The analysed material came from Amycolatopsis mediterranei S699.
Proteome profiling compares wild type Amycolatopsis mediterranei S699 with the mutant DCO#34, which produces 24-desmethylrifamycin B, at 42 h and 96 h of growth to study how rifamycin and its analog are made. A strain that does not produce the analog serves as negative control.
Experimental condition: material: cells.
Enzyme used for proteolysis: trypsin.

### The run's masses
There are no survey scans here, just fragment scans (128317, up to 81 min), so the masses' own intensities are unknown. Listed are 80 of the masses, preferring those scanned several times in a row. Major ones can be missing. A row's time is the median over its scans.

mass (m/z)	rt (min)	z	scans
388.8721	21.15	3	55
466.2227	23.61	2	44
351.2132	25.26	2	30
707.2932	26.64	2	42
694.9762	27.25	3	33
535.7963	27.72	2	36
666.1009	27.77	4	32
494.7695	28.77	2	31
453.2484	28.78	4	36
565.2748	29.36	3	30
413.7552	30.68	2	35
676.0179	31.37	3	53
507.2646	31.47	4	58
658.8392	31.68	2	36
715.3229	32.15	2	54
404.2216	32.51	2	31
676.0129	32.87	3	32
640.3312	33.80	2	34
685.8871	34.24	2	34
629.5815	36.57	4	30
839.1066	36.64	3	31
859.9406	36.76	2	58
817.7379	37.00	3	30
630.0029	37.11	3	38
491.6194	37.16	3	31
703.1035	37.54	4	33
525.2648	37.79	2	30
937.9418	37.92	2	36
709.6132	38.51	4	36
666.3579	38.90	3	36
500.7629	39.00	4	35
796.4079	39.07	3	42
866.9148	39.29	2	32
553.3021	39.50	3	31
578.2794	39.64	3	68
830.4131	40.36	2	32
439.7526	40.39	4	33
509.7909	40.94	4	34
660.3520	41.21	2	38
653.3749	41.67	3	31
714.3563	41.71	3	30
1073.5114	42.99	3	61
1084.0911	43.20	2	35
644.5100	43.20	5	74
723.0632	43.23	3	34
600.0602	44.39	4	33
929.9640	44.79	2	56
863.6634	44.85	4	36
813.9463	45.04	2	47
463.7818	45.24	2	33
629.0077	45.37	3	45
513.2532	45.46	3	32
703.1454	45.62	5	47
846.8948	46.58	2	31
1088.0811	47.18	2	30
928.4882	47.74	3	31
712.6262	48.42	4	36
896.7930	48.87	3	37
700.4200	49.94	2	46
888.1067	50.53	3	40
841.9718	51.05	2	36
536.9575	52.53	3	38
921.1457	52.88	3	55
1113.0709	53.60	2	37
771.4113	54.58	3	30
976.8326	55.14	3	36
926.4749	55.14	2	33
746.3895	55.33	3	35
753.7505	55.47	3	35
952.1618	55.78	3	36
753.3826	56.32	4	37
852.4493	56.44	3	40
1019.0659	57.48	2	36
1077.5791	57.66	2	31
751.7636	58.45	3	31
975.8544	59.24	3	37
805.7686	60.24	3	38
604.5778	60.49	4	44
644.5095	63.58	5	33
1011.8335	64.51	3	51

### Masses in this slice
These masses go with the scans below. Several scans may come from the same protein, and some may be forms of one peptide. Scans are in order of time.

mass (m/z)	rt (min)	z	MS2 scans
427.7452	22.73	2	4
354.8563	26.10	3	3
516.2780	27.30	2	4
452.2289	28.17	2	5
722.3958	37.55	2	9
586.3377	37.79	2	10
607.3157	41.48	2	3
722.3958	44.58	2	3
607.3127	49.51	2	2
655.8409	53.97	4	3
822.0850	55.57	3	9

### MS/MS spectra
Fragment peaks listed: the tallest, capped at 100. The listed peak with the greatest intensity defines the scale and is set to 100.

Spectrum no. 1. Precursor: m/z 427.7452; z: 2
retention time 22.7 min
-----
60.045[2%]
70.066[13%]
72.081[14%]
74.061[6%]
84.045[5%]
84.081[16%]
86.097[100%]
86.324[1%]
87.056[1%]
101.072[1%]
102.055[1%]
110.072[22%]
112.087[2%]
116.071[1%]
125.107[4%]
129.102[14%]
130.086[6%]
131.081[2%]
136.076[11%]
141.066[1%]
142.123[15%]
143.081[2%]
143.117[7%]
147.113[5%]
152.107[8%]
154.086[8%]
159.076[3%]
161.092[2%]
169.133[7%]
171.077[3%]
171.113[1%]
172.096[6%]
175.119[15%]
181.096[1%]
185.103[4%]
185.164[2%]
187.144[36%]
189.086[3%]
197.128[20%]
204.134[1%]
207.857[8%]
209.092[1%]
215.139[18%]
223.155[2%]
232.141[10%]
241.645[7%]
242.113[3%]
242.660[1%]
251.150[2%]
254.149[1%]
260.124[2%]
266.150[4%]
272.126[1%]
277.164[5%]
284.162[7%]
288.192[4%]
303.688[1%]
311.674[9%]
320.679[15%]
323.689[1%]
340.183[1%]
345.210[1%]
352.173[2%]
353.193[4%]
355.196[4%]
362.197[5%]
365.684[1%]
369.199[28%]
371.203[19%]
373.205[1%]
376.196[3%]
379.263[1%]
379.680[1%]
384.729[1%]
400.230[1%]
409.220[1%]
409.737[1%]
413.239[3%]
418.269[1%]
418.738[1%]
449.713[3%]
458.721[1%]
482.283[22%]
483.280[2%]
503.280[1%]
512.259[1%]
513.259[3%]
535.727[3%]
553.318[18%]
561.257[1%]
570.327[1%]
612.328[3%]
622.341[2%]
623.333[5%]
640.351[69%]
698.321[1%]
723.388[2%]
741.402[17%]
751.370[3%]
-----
Identified fragments: 175.119 [y1 +R], 232.141 [y2 +G], 369.199 [y3 +H], 482.283 [y4 +L], 241.645 [y4^2], 553.318 [y5 +A], 277.164 [y5^2], 640.351 [y6 +S], 320.679 [y6^2], 741.402 [y7 +T], 371.203 [y7^2], 215.139 [b2 +LT], 373.205 [b4 +SA], 352.173 [y3-NH3], 622.341 [y6-H2O], 311.674 [y6-H2O^2], 723.388 [y7-H2O], 362.197 [y7-H2O^2], 197.128 [b2-H2O], 284.162 [b3-H2O], 355.196 [b4-H2O], 187.144 [a2], 345.210 [a4], 418.738 [precursor-H2O^2], 131.081 [int(SA-CO)], 141.066 [int(SA-H2O)], 159.076 [int(SA)], 161.092 [int(TS-CO)], 171.077 [int(TS-H2O)], 189.086 [int(TS)], 223.155 [int(LH-CO)], 242.113 [int(TSA-H2O)], 251.150 [int(LH)], 260.124 [int(TSA)], 409.220 [int(SALH)], 60.045 [immonium S], 74.061 [immonium T], 86.097 [immonium L/I], 110.072 [immonium H], 112.087 [immonium R-NH3]
Peptide: LTSALHGR
Match confidence: very strong, 99%
From: biotin--[biotin carboxyl-carrier protein] ligase (RAM_04955, A0A9R0NRS6)

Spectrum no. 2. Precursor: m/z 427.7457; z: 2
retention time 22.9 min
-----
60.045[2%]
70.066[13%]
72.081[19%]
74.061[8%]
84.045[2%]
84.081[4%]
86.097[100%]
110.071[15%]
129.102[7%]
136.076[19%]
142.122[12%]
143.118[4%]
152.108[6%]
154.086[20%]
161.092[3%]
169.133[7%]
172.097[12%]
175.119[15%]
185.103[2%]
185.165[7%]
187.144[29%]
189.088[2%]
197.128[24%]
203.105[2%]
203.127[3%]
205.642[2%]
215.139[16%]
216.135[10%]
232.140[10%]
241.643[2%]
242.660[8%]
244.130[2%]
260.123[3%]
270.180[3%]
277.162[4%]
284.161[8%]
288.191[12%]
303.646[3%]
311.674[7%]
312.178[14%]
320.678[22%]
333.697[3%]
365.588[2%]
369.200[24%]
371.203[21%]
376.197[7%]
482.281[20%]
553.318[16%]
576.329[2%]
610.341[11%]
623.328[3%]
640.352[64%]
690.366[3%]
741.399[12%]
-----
The same precursor as scan 1 and at about the same time. Recurring here: that scan's y4, y4^2, y5, y5^2, y6, y6^2, y7 and y7^2.
Identified fragments: 175.119 [y1 +R], 232.140 [y2 +G], 369.200 [y3 +H], 482.281 [y4 +L], 241.643 [y4^2], 553.318 [y5 +A], 277.162 [y5^2], 640.352 [y6 +S], 320.678 [y6^2], 741.399 [y7 +T], 371.203 [y7^2], 215.139 [b2 +LT], 312.178 [b6^2], 623.328 [y6-NH3], 311.674 [y6-H2O^2], 197.128 [b2-H2O], 284.161 [b3-H2O], 187.144 [a2], 161.092 [int(TS-CO)], 189.088 [int(TS)], 260.123 [int(TSA)], 60.045 [immonium S], 74.061 [immonium T], 86.097 [immonium L/I], 110.071 [immonium H]
Peptide: LTSALHGR
Match confidence: very strong, 99%
From: biotin--[biotin carboxyl-carrier protein] ligase (RAM_04955, A0A9R0NRS6)

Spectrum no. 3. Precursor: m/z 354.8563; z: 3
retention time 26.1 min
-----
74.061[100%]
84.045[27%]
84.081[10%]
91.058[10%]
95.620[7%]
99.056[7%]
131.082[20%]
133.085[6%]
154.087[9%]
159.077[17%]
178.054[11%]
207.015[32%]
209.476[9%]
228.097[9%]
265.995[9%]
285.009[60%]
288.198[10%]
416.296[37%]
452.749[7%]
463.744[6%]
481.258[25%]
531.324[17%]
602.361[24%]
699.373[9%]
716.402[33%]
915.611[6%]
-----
Identified fragments: 74.061 [y1^2 +K], 416.296 [y3 +LR], 531.324 [y4 +D], 602.361 [y5 +A], 716.402 [y6 +N], 452.749 [y8^2 +ST], 481.258 [y9^2 +G], 159.077 [b2 +TG], 699.373 [y6-NH3], 228.097 [b3-H2O], 131.082 [a2], 84.081 [immonium K-NH3]
Peptide: TGSTNADLRK
Match confidence: very strong, 99%
From: biotin--[biotin carboxyl-carrier protein] ligase (RAM_04955, A0A9R0NRS6)

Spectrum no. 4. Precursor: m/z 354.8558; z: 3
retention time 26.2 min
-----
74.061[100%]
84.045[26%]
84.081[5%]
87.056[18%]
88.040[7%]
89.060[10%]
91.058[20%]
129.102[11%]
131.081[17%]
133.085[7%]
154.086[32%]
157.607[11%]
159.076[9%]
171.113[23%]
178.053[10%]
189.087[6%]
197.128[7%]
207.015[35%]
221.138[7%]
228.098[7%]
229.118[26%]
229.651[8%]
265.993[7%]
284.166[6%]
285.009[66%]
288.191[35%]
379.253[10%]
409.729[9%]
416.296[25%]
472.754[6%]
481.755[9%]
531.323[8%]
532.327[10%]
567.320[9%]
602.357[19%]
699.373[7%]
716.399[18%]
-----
Same precursor as scan 3 and at about the same time. Recurring here: scan 3's b2, y1^2, y3, y4, y5 and y6.
Identified fragments: 74.061 [y1^2 +K], 416.296 [y3 +LR], 531.323 [y4 +D], 602.357 [y5 +A], 716.399 [y6 +N], 159.076 [b2 +TG], 129.102 [y1-H2O], 699.373 [y6-NH3], 228.098 [b3-H2O], 131.081 [a2], 84.081 [immonium K-NH3], 87.056 [immonium N], 88.040 [immonium D]
Peptide: TGSTNADLRK
Match confidence: very strong, 99%
From: biotin--[biotin carboxyl-carrier protein] ligase (RAM_04955, A0A9R0NRS6)

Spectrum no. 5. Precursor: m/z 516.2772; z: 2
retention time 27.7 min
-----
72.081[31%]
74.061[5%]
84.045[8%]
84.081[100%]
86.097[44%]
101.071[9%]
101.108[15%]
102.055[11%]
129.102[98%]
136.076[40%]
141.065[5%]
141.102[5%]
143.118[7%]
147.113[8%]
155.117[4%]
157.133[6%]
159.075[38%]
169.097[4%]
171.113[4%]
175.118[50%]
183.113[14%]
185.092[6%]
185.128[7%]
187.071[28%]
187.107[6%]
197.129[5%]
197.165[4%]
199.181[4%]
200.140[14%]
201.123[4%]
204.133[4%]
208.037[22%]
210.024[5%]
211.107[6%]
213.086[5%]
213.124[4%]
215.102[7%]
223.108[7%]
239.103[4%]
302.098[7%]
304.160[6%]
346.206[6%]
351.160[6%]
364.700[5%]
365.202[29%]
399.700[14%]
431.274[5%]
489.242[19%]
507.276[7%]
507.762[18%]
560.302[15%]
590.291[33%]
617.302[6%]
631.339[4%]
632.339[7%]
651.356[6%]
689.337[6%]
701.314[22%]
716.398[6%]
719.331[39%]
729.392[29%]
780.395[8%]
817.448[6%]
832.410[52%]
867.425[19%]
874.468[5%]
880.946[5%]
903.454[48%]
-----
Identified fragments: 175.118 [y1 +R], 489.242 [y5], 590.291 [y6 +T], 719.331 [y7 +E], 832.410 [y8 +L], 903.454 [y9 +A], 200.140 [b2 +KA], 701.314 [y7-H2O], 351.160 [y7-H2O^2], 183.113 [b2-NH3], 101.108 [a1], 507.276 [precursor-H2O^2], 507.762 [precursor-NH3^2], 74.061 [immonium T], 84.045 [immonium E-H2O], 84.081 [immonium K-NH3], 86.097 [immonium L/I], 102.055 [immonium E]
Peptide: KALETGAADR
Match confidence: very strong, 99%
From: biotin--[biotin carboxyl-carrier protein] ligase (RAM_04955, A0A9R0NRS6)
Probably mixed in: DADPADVQAK [z=2] - 147.113 [y1], 187.071 [b2], 302.098 [b3], 346.206 [y3], 560.302 [y5], 631.339 [y6]

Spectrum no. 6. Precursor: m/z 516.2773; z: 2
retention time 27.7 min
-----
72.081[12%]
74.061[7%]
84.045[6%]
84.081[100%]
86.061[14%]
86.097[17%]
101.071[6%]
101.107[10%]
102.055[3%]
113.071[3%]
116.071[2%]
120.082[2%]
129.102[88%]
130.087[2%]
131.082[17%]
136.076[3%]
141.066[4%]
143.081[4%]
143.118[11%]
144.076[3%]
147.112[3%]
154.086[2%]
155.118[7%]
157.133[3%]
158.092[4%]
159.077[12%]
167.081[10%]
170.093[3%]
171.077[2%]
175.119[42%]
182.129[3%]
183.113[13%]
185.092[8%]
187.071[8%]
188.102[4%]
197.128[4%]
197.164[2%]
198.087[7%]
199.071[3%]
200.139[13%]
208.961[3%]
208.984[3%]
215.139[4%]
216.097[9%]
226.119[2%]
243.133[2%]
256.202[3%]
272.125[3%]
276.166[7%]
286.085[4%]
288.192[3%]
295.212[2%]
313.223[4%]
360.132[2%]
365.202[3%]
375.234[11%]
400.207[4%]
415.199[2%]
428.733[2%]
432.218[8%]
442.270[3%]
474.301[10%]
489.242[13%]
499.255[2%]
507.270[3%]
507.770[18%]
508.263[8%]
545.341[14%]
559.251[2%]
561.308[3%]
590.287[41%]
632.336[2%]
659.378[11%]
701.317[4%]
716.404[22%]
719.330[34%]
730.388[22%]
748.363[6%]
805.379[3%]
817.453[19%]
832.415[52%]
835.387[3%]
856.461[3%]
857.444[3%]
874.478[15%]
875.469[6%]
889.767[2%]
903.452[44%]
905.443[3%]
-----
Same precursor as scan 5 and at about the same time. The peaks in common include that scan's b2, y1, y5, y6, y7, y8 and y9.
Identified fragments: 175.119 [y1 +R], 432.218 [y4 +AAD], 489.242 [y5 +G], 590.287 [y6 +T], 719.330 [y7 +E], 832.415 [y8 +L], 903.452 [y9 +A], 200.139 [b2 +KA], 313.223 [b3 +L], 442.270 [b4 +E], 158.092 [y1-NH3], 701.317 [y7-H2O], 182.129 [b2-H2O], 183.113 [b2-NH3], 295.212 [b3-H2O], 101.107 [a1], 507.270 [precursor-H2O^2], 74.061 [immonium T], 84.045 [immonium E-H2O], 84.081 [immonium K-NH3], 86.097 [immonium L/I], 102.055 [immonium E]
Peptide: KALETGAADR
Match confidence: very strong, 99%
From: biotin--[biotin carboxyl-carrier protein] ligase (RAM_04955, A0A9R0NRS6)

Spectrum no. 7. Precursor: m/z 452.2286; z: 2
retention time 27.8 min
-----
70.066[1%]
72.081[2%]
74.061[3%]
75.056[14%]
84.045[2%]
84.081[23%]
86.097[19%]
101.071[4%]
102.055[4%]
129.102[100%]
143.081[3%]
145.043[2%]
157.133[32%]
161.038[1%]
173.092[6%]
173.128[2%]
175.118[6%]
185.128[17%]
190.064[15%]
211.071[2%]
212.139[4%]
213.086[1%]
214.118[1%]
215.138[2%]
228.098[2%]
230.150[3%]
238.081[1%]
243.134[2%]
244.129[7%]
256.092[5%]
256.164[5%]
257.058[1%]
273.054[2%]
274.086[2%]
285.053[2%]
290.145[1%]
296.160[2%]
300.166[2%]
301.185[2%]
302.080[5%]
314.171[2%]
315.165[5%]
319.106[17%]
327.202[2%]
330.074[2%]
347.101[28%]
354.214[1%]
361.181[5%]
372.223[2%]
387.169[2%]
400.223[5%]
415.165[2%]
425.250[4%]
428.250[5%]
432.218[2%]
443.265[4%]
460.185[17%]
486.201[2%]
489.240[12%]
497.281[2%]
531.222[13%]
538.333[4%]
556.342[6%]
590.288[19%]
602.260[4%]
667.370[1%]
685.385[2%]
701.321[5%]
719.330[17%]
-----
Against scan 5, the neutral mass is about 128.10 Da lighter. Shared peaks include scan 5's y1, y5, y6 and y7.
Identified fragments: 175.118 [y1 +R], 290.145 [y2 +D], 361.181 [y3 +A], 432.218 [y4 +A], 489.240 [y5 +G], 590.288 [y6 +T], 719.330 [y7 +E], 185.128 [b2 +AL], 314.171 [b3 +E], 701.321 [y7-H2O], 296.160 [b3-H2O], 157.133 [a2], 74.061 [immonium T], 84.045 [immonium E-H2O], 86.097 [immonium L/I], 102.055 [immonium E]
Peptide: ALETGAADR
Match confidence: very strong, 99%
From: biotin--[biotin carboxyl-carrier protein] ligase (RAM_04955, A0A9R0NRS6)

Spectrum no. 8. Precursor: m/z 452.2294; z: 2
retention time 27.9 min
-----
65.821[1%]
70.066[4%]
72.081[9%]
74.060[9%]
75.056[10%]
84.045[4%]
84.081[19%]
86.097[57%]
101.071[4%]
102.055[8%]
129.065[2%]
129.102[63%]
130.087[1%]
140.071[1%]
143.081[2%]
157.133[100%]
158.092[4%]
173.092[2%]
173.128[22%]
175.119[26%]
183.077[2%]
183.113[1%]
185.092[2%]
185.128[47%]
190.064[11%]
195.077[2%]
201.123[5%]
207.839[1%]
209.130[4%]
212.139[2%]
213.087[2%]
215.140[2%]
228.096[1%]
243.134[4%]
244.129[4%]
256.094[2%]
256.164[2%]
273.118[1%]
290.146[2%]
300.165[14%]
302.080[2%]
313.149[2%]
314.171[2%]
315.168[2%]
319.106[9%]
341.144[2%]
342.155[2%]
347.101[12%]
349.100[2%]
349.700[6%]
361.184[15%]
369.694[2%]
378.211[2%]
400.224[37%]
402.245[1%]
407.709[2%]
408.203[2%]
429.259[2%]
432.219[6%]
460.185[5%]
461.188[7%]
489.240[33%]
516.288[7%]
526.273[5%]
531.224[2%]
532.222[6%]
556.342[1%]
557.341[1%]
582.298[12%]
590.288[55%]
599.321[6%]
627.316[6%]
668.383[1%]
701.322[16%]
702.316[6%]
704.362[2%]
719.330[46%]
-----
Same precursor as scan 7 and at about the same time. Recurring here: scan 7's b3, y1, y2, y3, y4, y5, y6 and y7.
Identified fragments: 175.119 [y1 +R], 290.146 [y2 +D], 361.184 [y3 +A], 432.219 [y4 +A], 489.240 [y5 +G], 590.288 [y6 +T], 719.330 [y7 +E], 185.128 [b2 +AL], 314.171 [b3 +E], 158.092 [y1-NH3], 273.118 [y2-NH3], 701.322 [y7-H2O], 407.709 [y8-H2O^2], 157.133 [a2], 101.071 [int(GA-CO)], 129.065 [int(GA)], 143.081 [int(AA)], 215.140 [int(LE-CO)], 243.134 [int(LE)], 74.060 [immonium T], 84.045 [immonium E-H2O], 86.097 [immonium L/I], 102.055 [immonium E]
Peptide: ALETGAADR
Match confidence: very strong, 99%
From: biotin--[biotin carboxyl-carrier protein] ligase (RAM_04955, A0A9R0NRS6)

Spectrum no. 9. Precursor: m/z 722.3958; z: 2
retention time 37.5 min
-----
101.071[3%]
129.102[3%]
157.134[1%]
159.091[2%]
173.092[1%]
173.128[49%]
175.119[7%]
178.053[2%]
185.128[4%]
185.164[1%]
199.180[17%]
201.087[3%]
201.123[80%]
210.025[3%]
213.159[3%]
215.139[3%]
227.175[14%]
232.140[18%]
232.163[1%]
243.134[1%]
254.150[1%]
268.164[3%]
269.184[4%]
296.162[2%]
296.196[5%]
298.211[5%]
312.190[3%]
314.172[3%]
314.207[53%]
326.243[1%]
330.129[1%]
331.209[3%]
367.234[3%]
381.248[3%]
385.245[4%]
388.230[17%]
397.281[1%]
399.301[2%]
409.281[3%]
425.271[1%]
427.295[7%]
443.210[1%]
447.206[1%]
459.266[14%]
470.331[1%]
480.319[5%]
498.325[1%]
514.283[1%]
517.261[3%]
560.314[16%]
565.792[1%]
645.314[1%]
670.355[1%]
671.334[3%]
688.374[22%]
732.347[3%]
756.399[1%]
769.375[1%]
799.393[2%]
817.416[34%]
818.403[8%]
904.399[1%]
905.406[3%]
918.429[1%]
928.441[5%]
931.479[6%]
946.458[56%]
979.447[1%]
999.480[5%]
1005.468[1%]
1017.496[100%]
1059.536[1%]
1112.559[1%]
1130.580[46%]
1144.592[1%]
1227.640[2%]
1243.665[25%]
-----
Identified fragments: 175.119 [y1 +R], 232.140 [y2 +G], 331.209 [y3 +V], 388.230 [y4 +G], 459.266 [y5 +A], 560.314 [y6 +T], 688.374 [y7 +Q], 817.416 [y8 +E], 946.458 [y9 +E], 1017.496 [y10 +A], 1130.580 [y11 +L], 565.792 [y11^2], 1243.665 [y12 +L], 201.123 [b2 +TV], 314.207 [b3 +L], 427.295 [b4 +L], 498.325 [b5 +A], 928.441 [y9-H2O], 999.480 [y10-H2O], 1112.559 [y11-H2O], 296.196 [b3-H2O], 409.281 [b4-H2O], 480.319 [b5-H2O], 173.128 [a2], 470.331 [a5], 157.134 [int(LA-CO)], 173.092 [int(TA)], 185.128 [int(LA)], 185.164 [int(VL-CO)], 199.180 [int(LL-CO)], 201.087 [int(AE)], 213.159 [int(VL)], 227.175 [int(LL)], 296.162 [int(LAE-H2O)], 298.211 [int(LLA)], 314.172 [int(LAE)], 326.243 [int(VLL)], 330.129 [int(AEE)], 397.281 [int(VLLA)], 443.210 [int(LAEE)], 101.071 [immonium Q]
Peptide: TVLLAEEQTAGVGR
Match confidence: very strong, 99%
From: biotin--[biotin carboxyl-carrier protein] ligase (RAM_04955, A0A9R0NRS6)

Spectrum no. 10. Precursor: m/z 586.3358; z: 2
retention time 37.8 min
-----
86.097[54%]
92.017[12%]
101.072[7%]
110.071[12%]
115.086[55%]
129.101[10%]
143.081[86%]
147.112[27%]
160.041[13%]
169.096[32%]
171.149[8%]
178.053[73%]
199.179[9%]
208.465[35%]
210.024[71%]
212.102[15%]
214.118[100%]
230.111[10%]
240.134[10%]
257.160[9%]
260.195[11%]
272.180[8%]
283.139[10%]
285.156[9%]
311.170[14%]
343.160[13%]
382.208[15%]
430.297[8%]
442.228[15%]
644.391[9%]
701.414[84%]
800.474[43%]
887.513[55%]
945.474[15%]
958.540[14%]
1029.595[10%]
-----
Identified fragments: 147.112 [y1 +K], 260.195 [y2 +L], 430.297 [y4 +AV], 644.391 [y6 +VD], 701.414 [y7 +G], 800.474 [y8 +V], 887.513 [y9 +S], 958.540 [y10 +A], 1029.595 [y11 +A], 143.081 [b2 +AA], 214.118 [b3 +A], 285.156 [b4 +A], 129.101 [y1-H2O], 115.086 [a2], 257.160 [a4], 212.102 [int(AAS-H2O)], 230.111 [int(AAS)], 343.160 [int(GVDA)], 86.097 [immonium L/I]
Peptide: AAAASVGVDAVLK
Match confidence: very strong, 99%
From: biotin--[biotin carboxyl-carrier protein] ligase (RAM_04955, A0A9R0NRS6)

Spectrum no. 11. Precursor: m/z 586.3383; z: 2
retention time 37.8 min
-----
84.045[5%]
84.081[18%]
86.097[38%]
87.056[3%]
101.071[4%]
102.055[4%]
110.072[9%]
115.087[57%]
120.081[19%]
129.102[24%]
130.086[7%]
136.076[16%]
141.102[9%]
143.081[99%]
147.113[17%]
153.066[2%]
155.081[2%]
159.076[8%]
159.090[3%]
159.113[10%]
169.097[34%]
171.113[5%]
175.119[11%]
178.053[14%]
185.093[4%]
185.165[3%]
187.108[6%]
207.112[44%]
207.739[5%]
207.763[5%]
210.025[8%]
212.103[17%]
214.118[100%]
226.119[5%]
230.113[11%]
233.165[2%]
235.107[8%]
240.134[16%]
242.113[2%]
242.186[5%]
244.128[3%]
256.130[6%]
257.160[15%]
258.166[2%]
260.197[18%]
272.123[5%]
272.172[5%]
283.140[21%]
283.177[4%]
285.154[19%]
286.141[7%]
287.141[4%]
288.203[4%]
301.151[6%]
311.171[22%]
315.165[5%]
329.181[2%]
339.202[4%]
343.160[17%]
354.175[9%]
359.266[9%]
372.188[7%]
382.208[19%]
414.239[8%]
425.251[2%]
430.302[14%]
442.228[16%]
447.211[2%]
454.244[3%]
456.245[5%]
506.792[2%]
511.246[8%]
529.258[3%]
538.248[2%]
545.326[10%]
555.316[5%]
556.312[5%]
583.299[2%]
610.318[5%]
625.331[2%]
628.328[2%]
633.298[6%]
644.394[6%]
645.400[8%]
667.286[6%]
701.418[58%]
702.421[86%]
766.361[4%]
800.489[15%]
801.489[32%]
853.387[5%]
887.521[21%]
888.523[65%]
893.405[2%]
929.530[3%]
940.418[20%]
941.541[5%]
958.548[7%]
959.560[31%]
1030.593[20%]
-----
The same precursor as scan 10 and at about the same time. Shared peaks include scan 10's y1, y2, y4, y6, y7, y8, y9 and y10.
Identified fragments: 147.113 [y1 +K], 260.197 [y2 +L], 359.266 [y3 +V], 430.302 [y4 +A], 545.326 [y5 +D], 644.394 [y6 +V], 701.418 [y7 +G], 800.489 [y8 +V], 887.521 [y9 +S], 958.548 [y10 +A], 143.081 [b2 +AA], 214.118 [b3 +A], 285.154 [b4 +A], 372.188 [b5 +S], 129.102 [y1-H2O], 130.086 [y1-NH3], 242.186 [y2-H2O], 941.541 [y10-NH3], 506.792 [y11-NH3^2], 354.175 [b5-H2O], 115.087 [a2], 257.160 [a4], 212.103 [int(AAS-H2O)], 226.119 [int(SVG-H2O)], 230.113 [int(AAS)], 244.128 [int(SVG)], 272.123 [int(GVD)], 286.141 [int(VDA)], 301.151 [int(AAAS)], 315.165 [int(ASVG)], 329.181 [int(AASV)], 343.160 [int(GVDA)], 84.081 [immonium K-NH3], 86.097 [immonium L/I]
Peptide: AAAASVGVDAVLK
Match confidence: very strong, 99%
From: biotin--[biotin carboxyl-carrier protein] ligase (RAM_04955, A0A9R0NRS6)

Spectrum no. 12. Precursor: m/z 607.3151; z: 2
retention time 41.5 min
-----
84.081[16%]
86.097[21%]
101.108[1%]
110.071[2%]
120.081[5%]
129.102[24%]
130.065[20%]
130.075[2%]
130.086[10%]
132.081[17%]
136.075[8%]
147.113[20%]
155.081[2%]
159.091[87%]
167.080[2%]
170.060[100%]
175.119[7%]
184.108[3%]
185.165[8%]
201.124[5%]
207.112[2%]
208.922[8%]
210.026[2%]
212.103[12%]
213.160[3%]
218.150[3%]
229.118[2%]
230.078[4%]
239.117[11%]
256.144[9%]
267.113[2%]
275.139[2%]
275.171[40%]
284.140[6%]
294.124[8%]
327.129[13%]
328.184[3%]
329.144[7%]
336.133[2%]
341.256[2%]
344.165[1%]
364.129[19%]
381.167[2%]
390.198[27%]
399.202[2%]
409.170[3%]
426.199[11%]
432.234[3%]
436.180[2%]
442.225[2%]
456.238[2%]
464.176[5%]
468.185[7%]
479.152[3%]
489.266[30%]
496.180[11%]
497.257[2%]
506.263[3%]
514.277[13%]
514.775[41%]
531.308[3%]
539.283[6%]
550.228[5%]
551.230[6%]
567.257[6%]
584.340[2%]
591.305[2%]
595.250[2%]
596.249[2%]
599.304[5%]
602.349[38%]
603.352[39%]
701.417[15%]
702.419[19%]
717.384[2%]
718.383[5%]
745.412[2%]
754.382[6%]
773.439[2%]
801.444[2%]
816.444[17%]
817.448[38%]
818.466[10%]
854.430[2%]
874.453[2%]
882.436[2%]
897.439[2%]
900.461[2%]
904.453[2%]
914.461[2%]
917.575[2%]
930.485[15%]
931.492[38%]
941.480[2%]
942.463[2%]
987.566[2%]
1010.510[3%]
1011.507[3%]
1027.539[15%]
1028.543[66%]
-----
Identified fragments: 147.113 [y1 +K], 218.150 [y2 +A], 275.171 [y3 +G], 390.198 [y4 +D], 489.266 [y5 +V], 602.349 [y6 +L], 701.417 [y7 +V], 816.444 [y8 +D], 930.485 [y9 +N], 1027.539 [y10 +P], 514.277 [y10^2], 284.140 [b2 +WP], 129.102 [y1-H2O], 130.086 [y1-NH3], 201.124 [y2-NH3], 584.340 [y6-H2O], 1010.510 [y10-NH3], 496.180 [b4-NH3], 595.250 [b5-NH3], 256.144 [a2], 327.129 [int(PND)], 328.184 [int(DVL)], 329.144 [int(NDV)], 426.199 [int(PNDV)], 539.283 [int(PNDVL)], 84.081 [immonium K-NH3], 86.097 [immonium L/I], 101.108 [immonium K], 159.091 [immonium W], 1011.507 [y10-NH3+i]
Peptide: WPNDVLVDGAK
Match confidence: very strong, 99%
From: biotin--[biotin carboxyl-carrier protein] ligase (RAM_04955, A0A9R0NRS6)

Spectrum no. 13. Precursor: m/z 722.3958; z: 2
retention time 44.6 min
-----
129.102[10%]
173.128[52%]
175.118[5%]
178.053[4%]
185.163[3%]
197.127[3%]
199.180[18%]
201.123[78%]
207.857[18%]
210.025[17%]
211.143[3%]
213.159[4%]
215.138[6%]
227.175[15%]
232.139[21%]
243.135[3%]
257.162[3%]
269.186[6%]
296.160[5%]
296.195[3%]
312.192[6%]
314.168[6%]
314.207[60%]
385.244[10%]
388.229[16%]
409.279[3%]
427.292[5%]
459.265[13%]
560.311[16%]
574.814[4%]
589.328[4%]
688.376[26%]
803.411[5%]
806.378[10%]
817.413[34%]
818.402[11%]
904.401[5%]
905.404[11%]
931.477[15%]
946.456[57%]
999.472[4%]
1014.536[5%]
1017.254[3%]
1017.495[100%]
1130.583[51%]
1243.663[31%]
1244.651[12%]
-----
The same precursor as scan 9, but 7 min later. The peaks in common include scan 9's y5, y6, y7, y8, y9, y10, y11 and y12.
Identified fragments: 175.118 [y1 +R], 232.139 [y2 +G], 388.229 [y4 +GV], 459.265 [y5 +A], 560.311 [y6 +T], 688.376 [y7 +Q], 817.413 [y8 +E], 946.456 [y9 +E], 1017.495 [y10 +A], 1130.583 [y11 +L], 1243.663 [y12 +L], 201.123 [b2 +TV], 314.207 [b3 +L], 427.292 [b4 +L], 999.472 [y10-H2O], 296.195 [b3-H2O], 409.279 [b4-H2O], 173.128 [a2], 185.163 [int(VL-CO)], 199.180 [int(LL-CO)], 213.159 [int(VL)], 227.175 [int(LL)], 296.160 [int(LAE-H2O)], 314.168 [int(LAE)]
Peptide: TVLLAEEQTAGVGR
Match confidence: very strong, 99%
From: biotin--[biotin carboxyl-carrier protein] ligase (RAM_04955, A0A9R0NRS6)

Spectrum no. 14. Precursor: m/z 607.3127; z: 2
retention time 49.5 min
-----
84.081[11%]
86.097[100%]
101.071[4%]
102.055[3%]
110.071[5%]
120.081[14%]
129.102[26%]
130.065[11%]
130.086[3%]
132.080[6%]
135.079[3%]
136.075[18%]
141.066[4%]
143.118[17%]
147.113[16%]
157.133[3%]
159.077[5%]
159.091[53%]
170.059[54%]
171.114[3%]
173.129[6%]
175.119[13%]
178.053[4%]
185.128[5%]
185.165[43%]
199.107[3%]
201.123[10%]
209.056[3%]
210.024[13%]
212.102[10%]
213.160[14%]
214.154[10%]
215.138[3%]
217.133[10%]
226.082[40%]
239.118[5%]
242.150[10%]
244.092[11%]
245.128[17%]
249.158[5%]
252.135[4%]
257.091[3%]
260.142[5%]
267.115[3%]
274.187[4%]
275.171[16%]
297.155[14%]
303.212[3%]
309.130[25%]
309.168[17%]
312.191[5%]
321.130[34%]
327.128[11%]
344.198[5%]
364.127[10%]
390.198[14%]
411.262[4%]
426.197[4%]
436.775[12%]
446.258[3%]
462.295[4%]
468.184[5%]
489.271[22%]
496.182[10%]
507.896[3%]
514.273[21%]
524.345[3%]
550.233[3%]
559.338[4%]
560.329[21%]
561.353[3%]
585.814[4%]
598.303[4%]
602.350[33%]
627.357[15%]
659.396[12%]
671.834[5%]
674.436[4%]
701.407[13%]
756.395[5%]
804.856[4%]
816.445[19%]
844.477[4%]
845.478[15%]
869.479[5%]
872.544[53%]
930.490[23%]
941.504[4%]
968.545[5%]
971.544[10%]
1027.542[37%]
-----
Same precursor as scan 12, but 8 min later. The peaks in common include that scan's y3, y4, y5, y6, y8, y9, y10 and y10^2.
Identified fragments: 147.113 [y1 +K], 275.171 [y3 +GA], 390.198 [y4 +D], 489.271 [y5 +V], 602.350 [y6 +L], 816.445 [y8 +DV], 930.490 [y9 +N], 1027.542 [y10 +P], 514.273 [y10^2], 129.102 [y1-H2O], 130.086 [y1-NH3], 201.123 [y2-NH3], 496.182 [b4-NH3], 598.303 [precursor-H2O^2], 244.092 [int(DGA)], 327.128 [int(PND)], 426.197 [int(PNDV)], 84.081 [immonium K-NH3], 86.097 [immonium L/I], 159.091 [immonium W]
Peptide: WPNDVLVDGAK
Match confidence: very strong, 99%
From: biotin--[biotin carboxyl-carrier protein] ligase (RAM_04955, A0A9R0NRS6)

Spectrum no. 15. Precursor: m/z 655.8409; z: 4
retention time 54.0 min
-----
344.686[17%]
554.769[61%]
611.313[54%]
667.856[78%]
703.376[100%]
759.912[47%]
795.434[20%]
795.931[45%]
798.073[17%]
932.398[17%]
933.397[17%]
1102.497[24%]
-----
Identified fragments: 344.686 [y5^2], 554.769 [y9^2], 611.313 [y10^2 +L], 667.856 [y11^2 +L], 703.376 [y12^2 +A], 759.912 [y13^2 +I], 795.434 [y14^2 +A], 932.398 [b9], 1102.497 [b11 +VA], 933.397 [b9+i]
Peptide: GATNTDRTDVAIALLTGFDDLERR
Match confidence: strong, 90%
From: biotin--[biotin carboxyl-carrier protein] ligase (RAM_04955, A0A9R0NRS6)

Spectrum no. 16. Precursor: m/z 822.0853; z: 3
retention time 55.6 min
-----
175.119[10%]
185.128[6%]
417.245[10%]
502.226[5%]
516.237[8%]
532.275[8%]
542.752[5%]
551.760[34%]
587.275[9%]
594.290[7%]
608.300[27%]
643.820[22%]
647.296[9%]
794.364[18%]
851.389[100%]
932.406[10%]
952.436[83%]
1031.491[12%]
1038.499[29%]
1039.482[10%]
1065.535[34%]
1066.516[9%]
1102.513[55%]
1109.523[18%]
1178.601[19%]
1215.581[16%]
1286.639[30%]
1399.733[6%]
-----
Identified fragments: 175.119 [y1 +R], 417.245 [y3 +LE], 532.275 [y4 +D], 647.296 [y5 +D], 794.364 [y6 +F], 851.389 [y7 +G], 952.436 [y8 +T], 1065.535 [y9 +L], 1178.601 [y10 +L], 932.406 [b9], 1031.491 [b10 +V], 516.237 [b10^2], 1102.513 [b11 +A], 551.760 [b11^2], 1215.581 [b12 +I], 608.300 [b12^2], 1286.639 [b13 +A], 643.820 [b13^2], 1399.733 [b14 +L], 542.752 [b11-H2O^2], 185.128 [int(AI)]
Peptide: GATNTDRTDVAIALLTGFDDLER
Match confidence: very strong, 99%
From: biotin--[biotin carboxyl-carrier protein] ligase (RAM_04955, A0A9R0NRS6)

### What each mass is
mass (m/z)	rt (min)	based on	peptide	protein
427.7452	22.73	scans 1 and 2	LTSALHGR	biotin--[biotin carboxyl-carrier protein] ligase (A0A9R0NRS6)
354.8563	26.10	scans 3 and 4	TGSTNADLRK	biotin--[biotin carboxyl-carrier protein] ligase (A0A9R0NRS6)
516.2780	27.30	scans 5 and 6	KALETGAADR	biotin--[biotin carboxyl-carrier protein] ligase (A0A9R0NRS6)
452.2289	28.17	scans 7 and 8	ALETGAADR	biotin--[biotin carboxyl-carrier protein] ligase (A0A9R0NRS6)
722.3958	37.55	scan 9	TVLLAEEQTAGVGR	biotin--[biotin carboxyl-carrier protein] ligase (A0A9R0NRS6)
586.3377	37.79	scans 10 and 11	AAAASVGVDAVLK	biotin--[biotin carboxyl-carrier protein] ligase (A0A9R0NRS6)
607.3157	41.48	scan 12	WPNDVLVDGAK	biotin--[biotin carboxyl-carrier protein] ligase (A0A9R0NRS6)
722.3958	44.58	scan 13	TVLLAEEQTAGVGR	biotin--[biotin carboxyl-carrier protein] ligase (A0A9R0NRS6)
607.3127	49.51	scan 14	WPNDVLVDGAK	biotin--[biotin carboxyl-carrier protein] ligase (A0A9R0NRS6)
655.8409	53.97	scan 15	GATNTDRTDVAIALLTGFDDLERR	biotin--[biotin carboxyl-carrier protein] ligase (A0A9R0NRS6)
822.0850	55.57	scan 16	GATNTDRTDVAIALLTGFDDLER	biotin--[biotin carboxyl-carrier protein] ligase (A0A9R0NRS6)

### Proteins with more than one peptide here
- Scans 1, 2, 3, 4, 5, 6, 7, 8, 9, 10, 11, 12, 13, 14, 15 and 16: 9 peptides of biotin--[biotin carboxyl-carrier protein] ligase (RAM_04955, A0A9R0NRS6). These scans cover residues 7-14, 24-56, 97-120 and 166-189 of its 263 residues.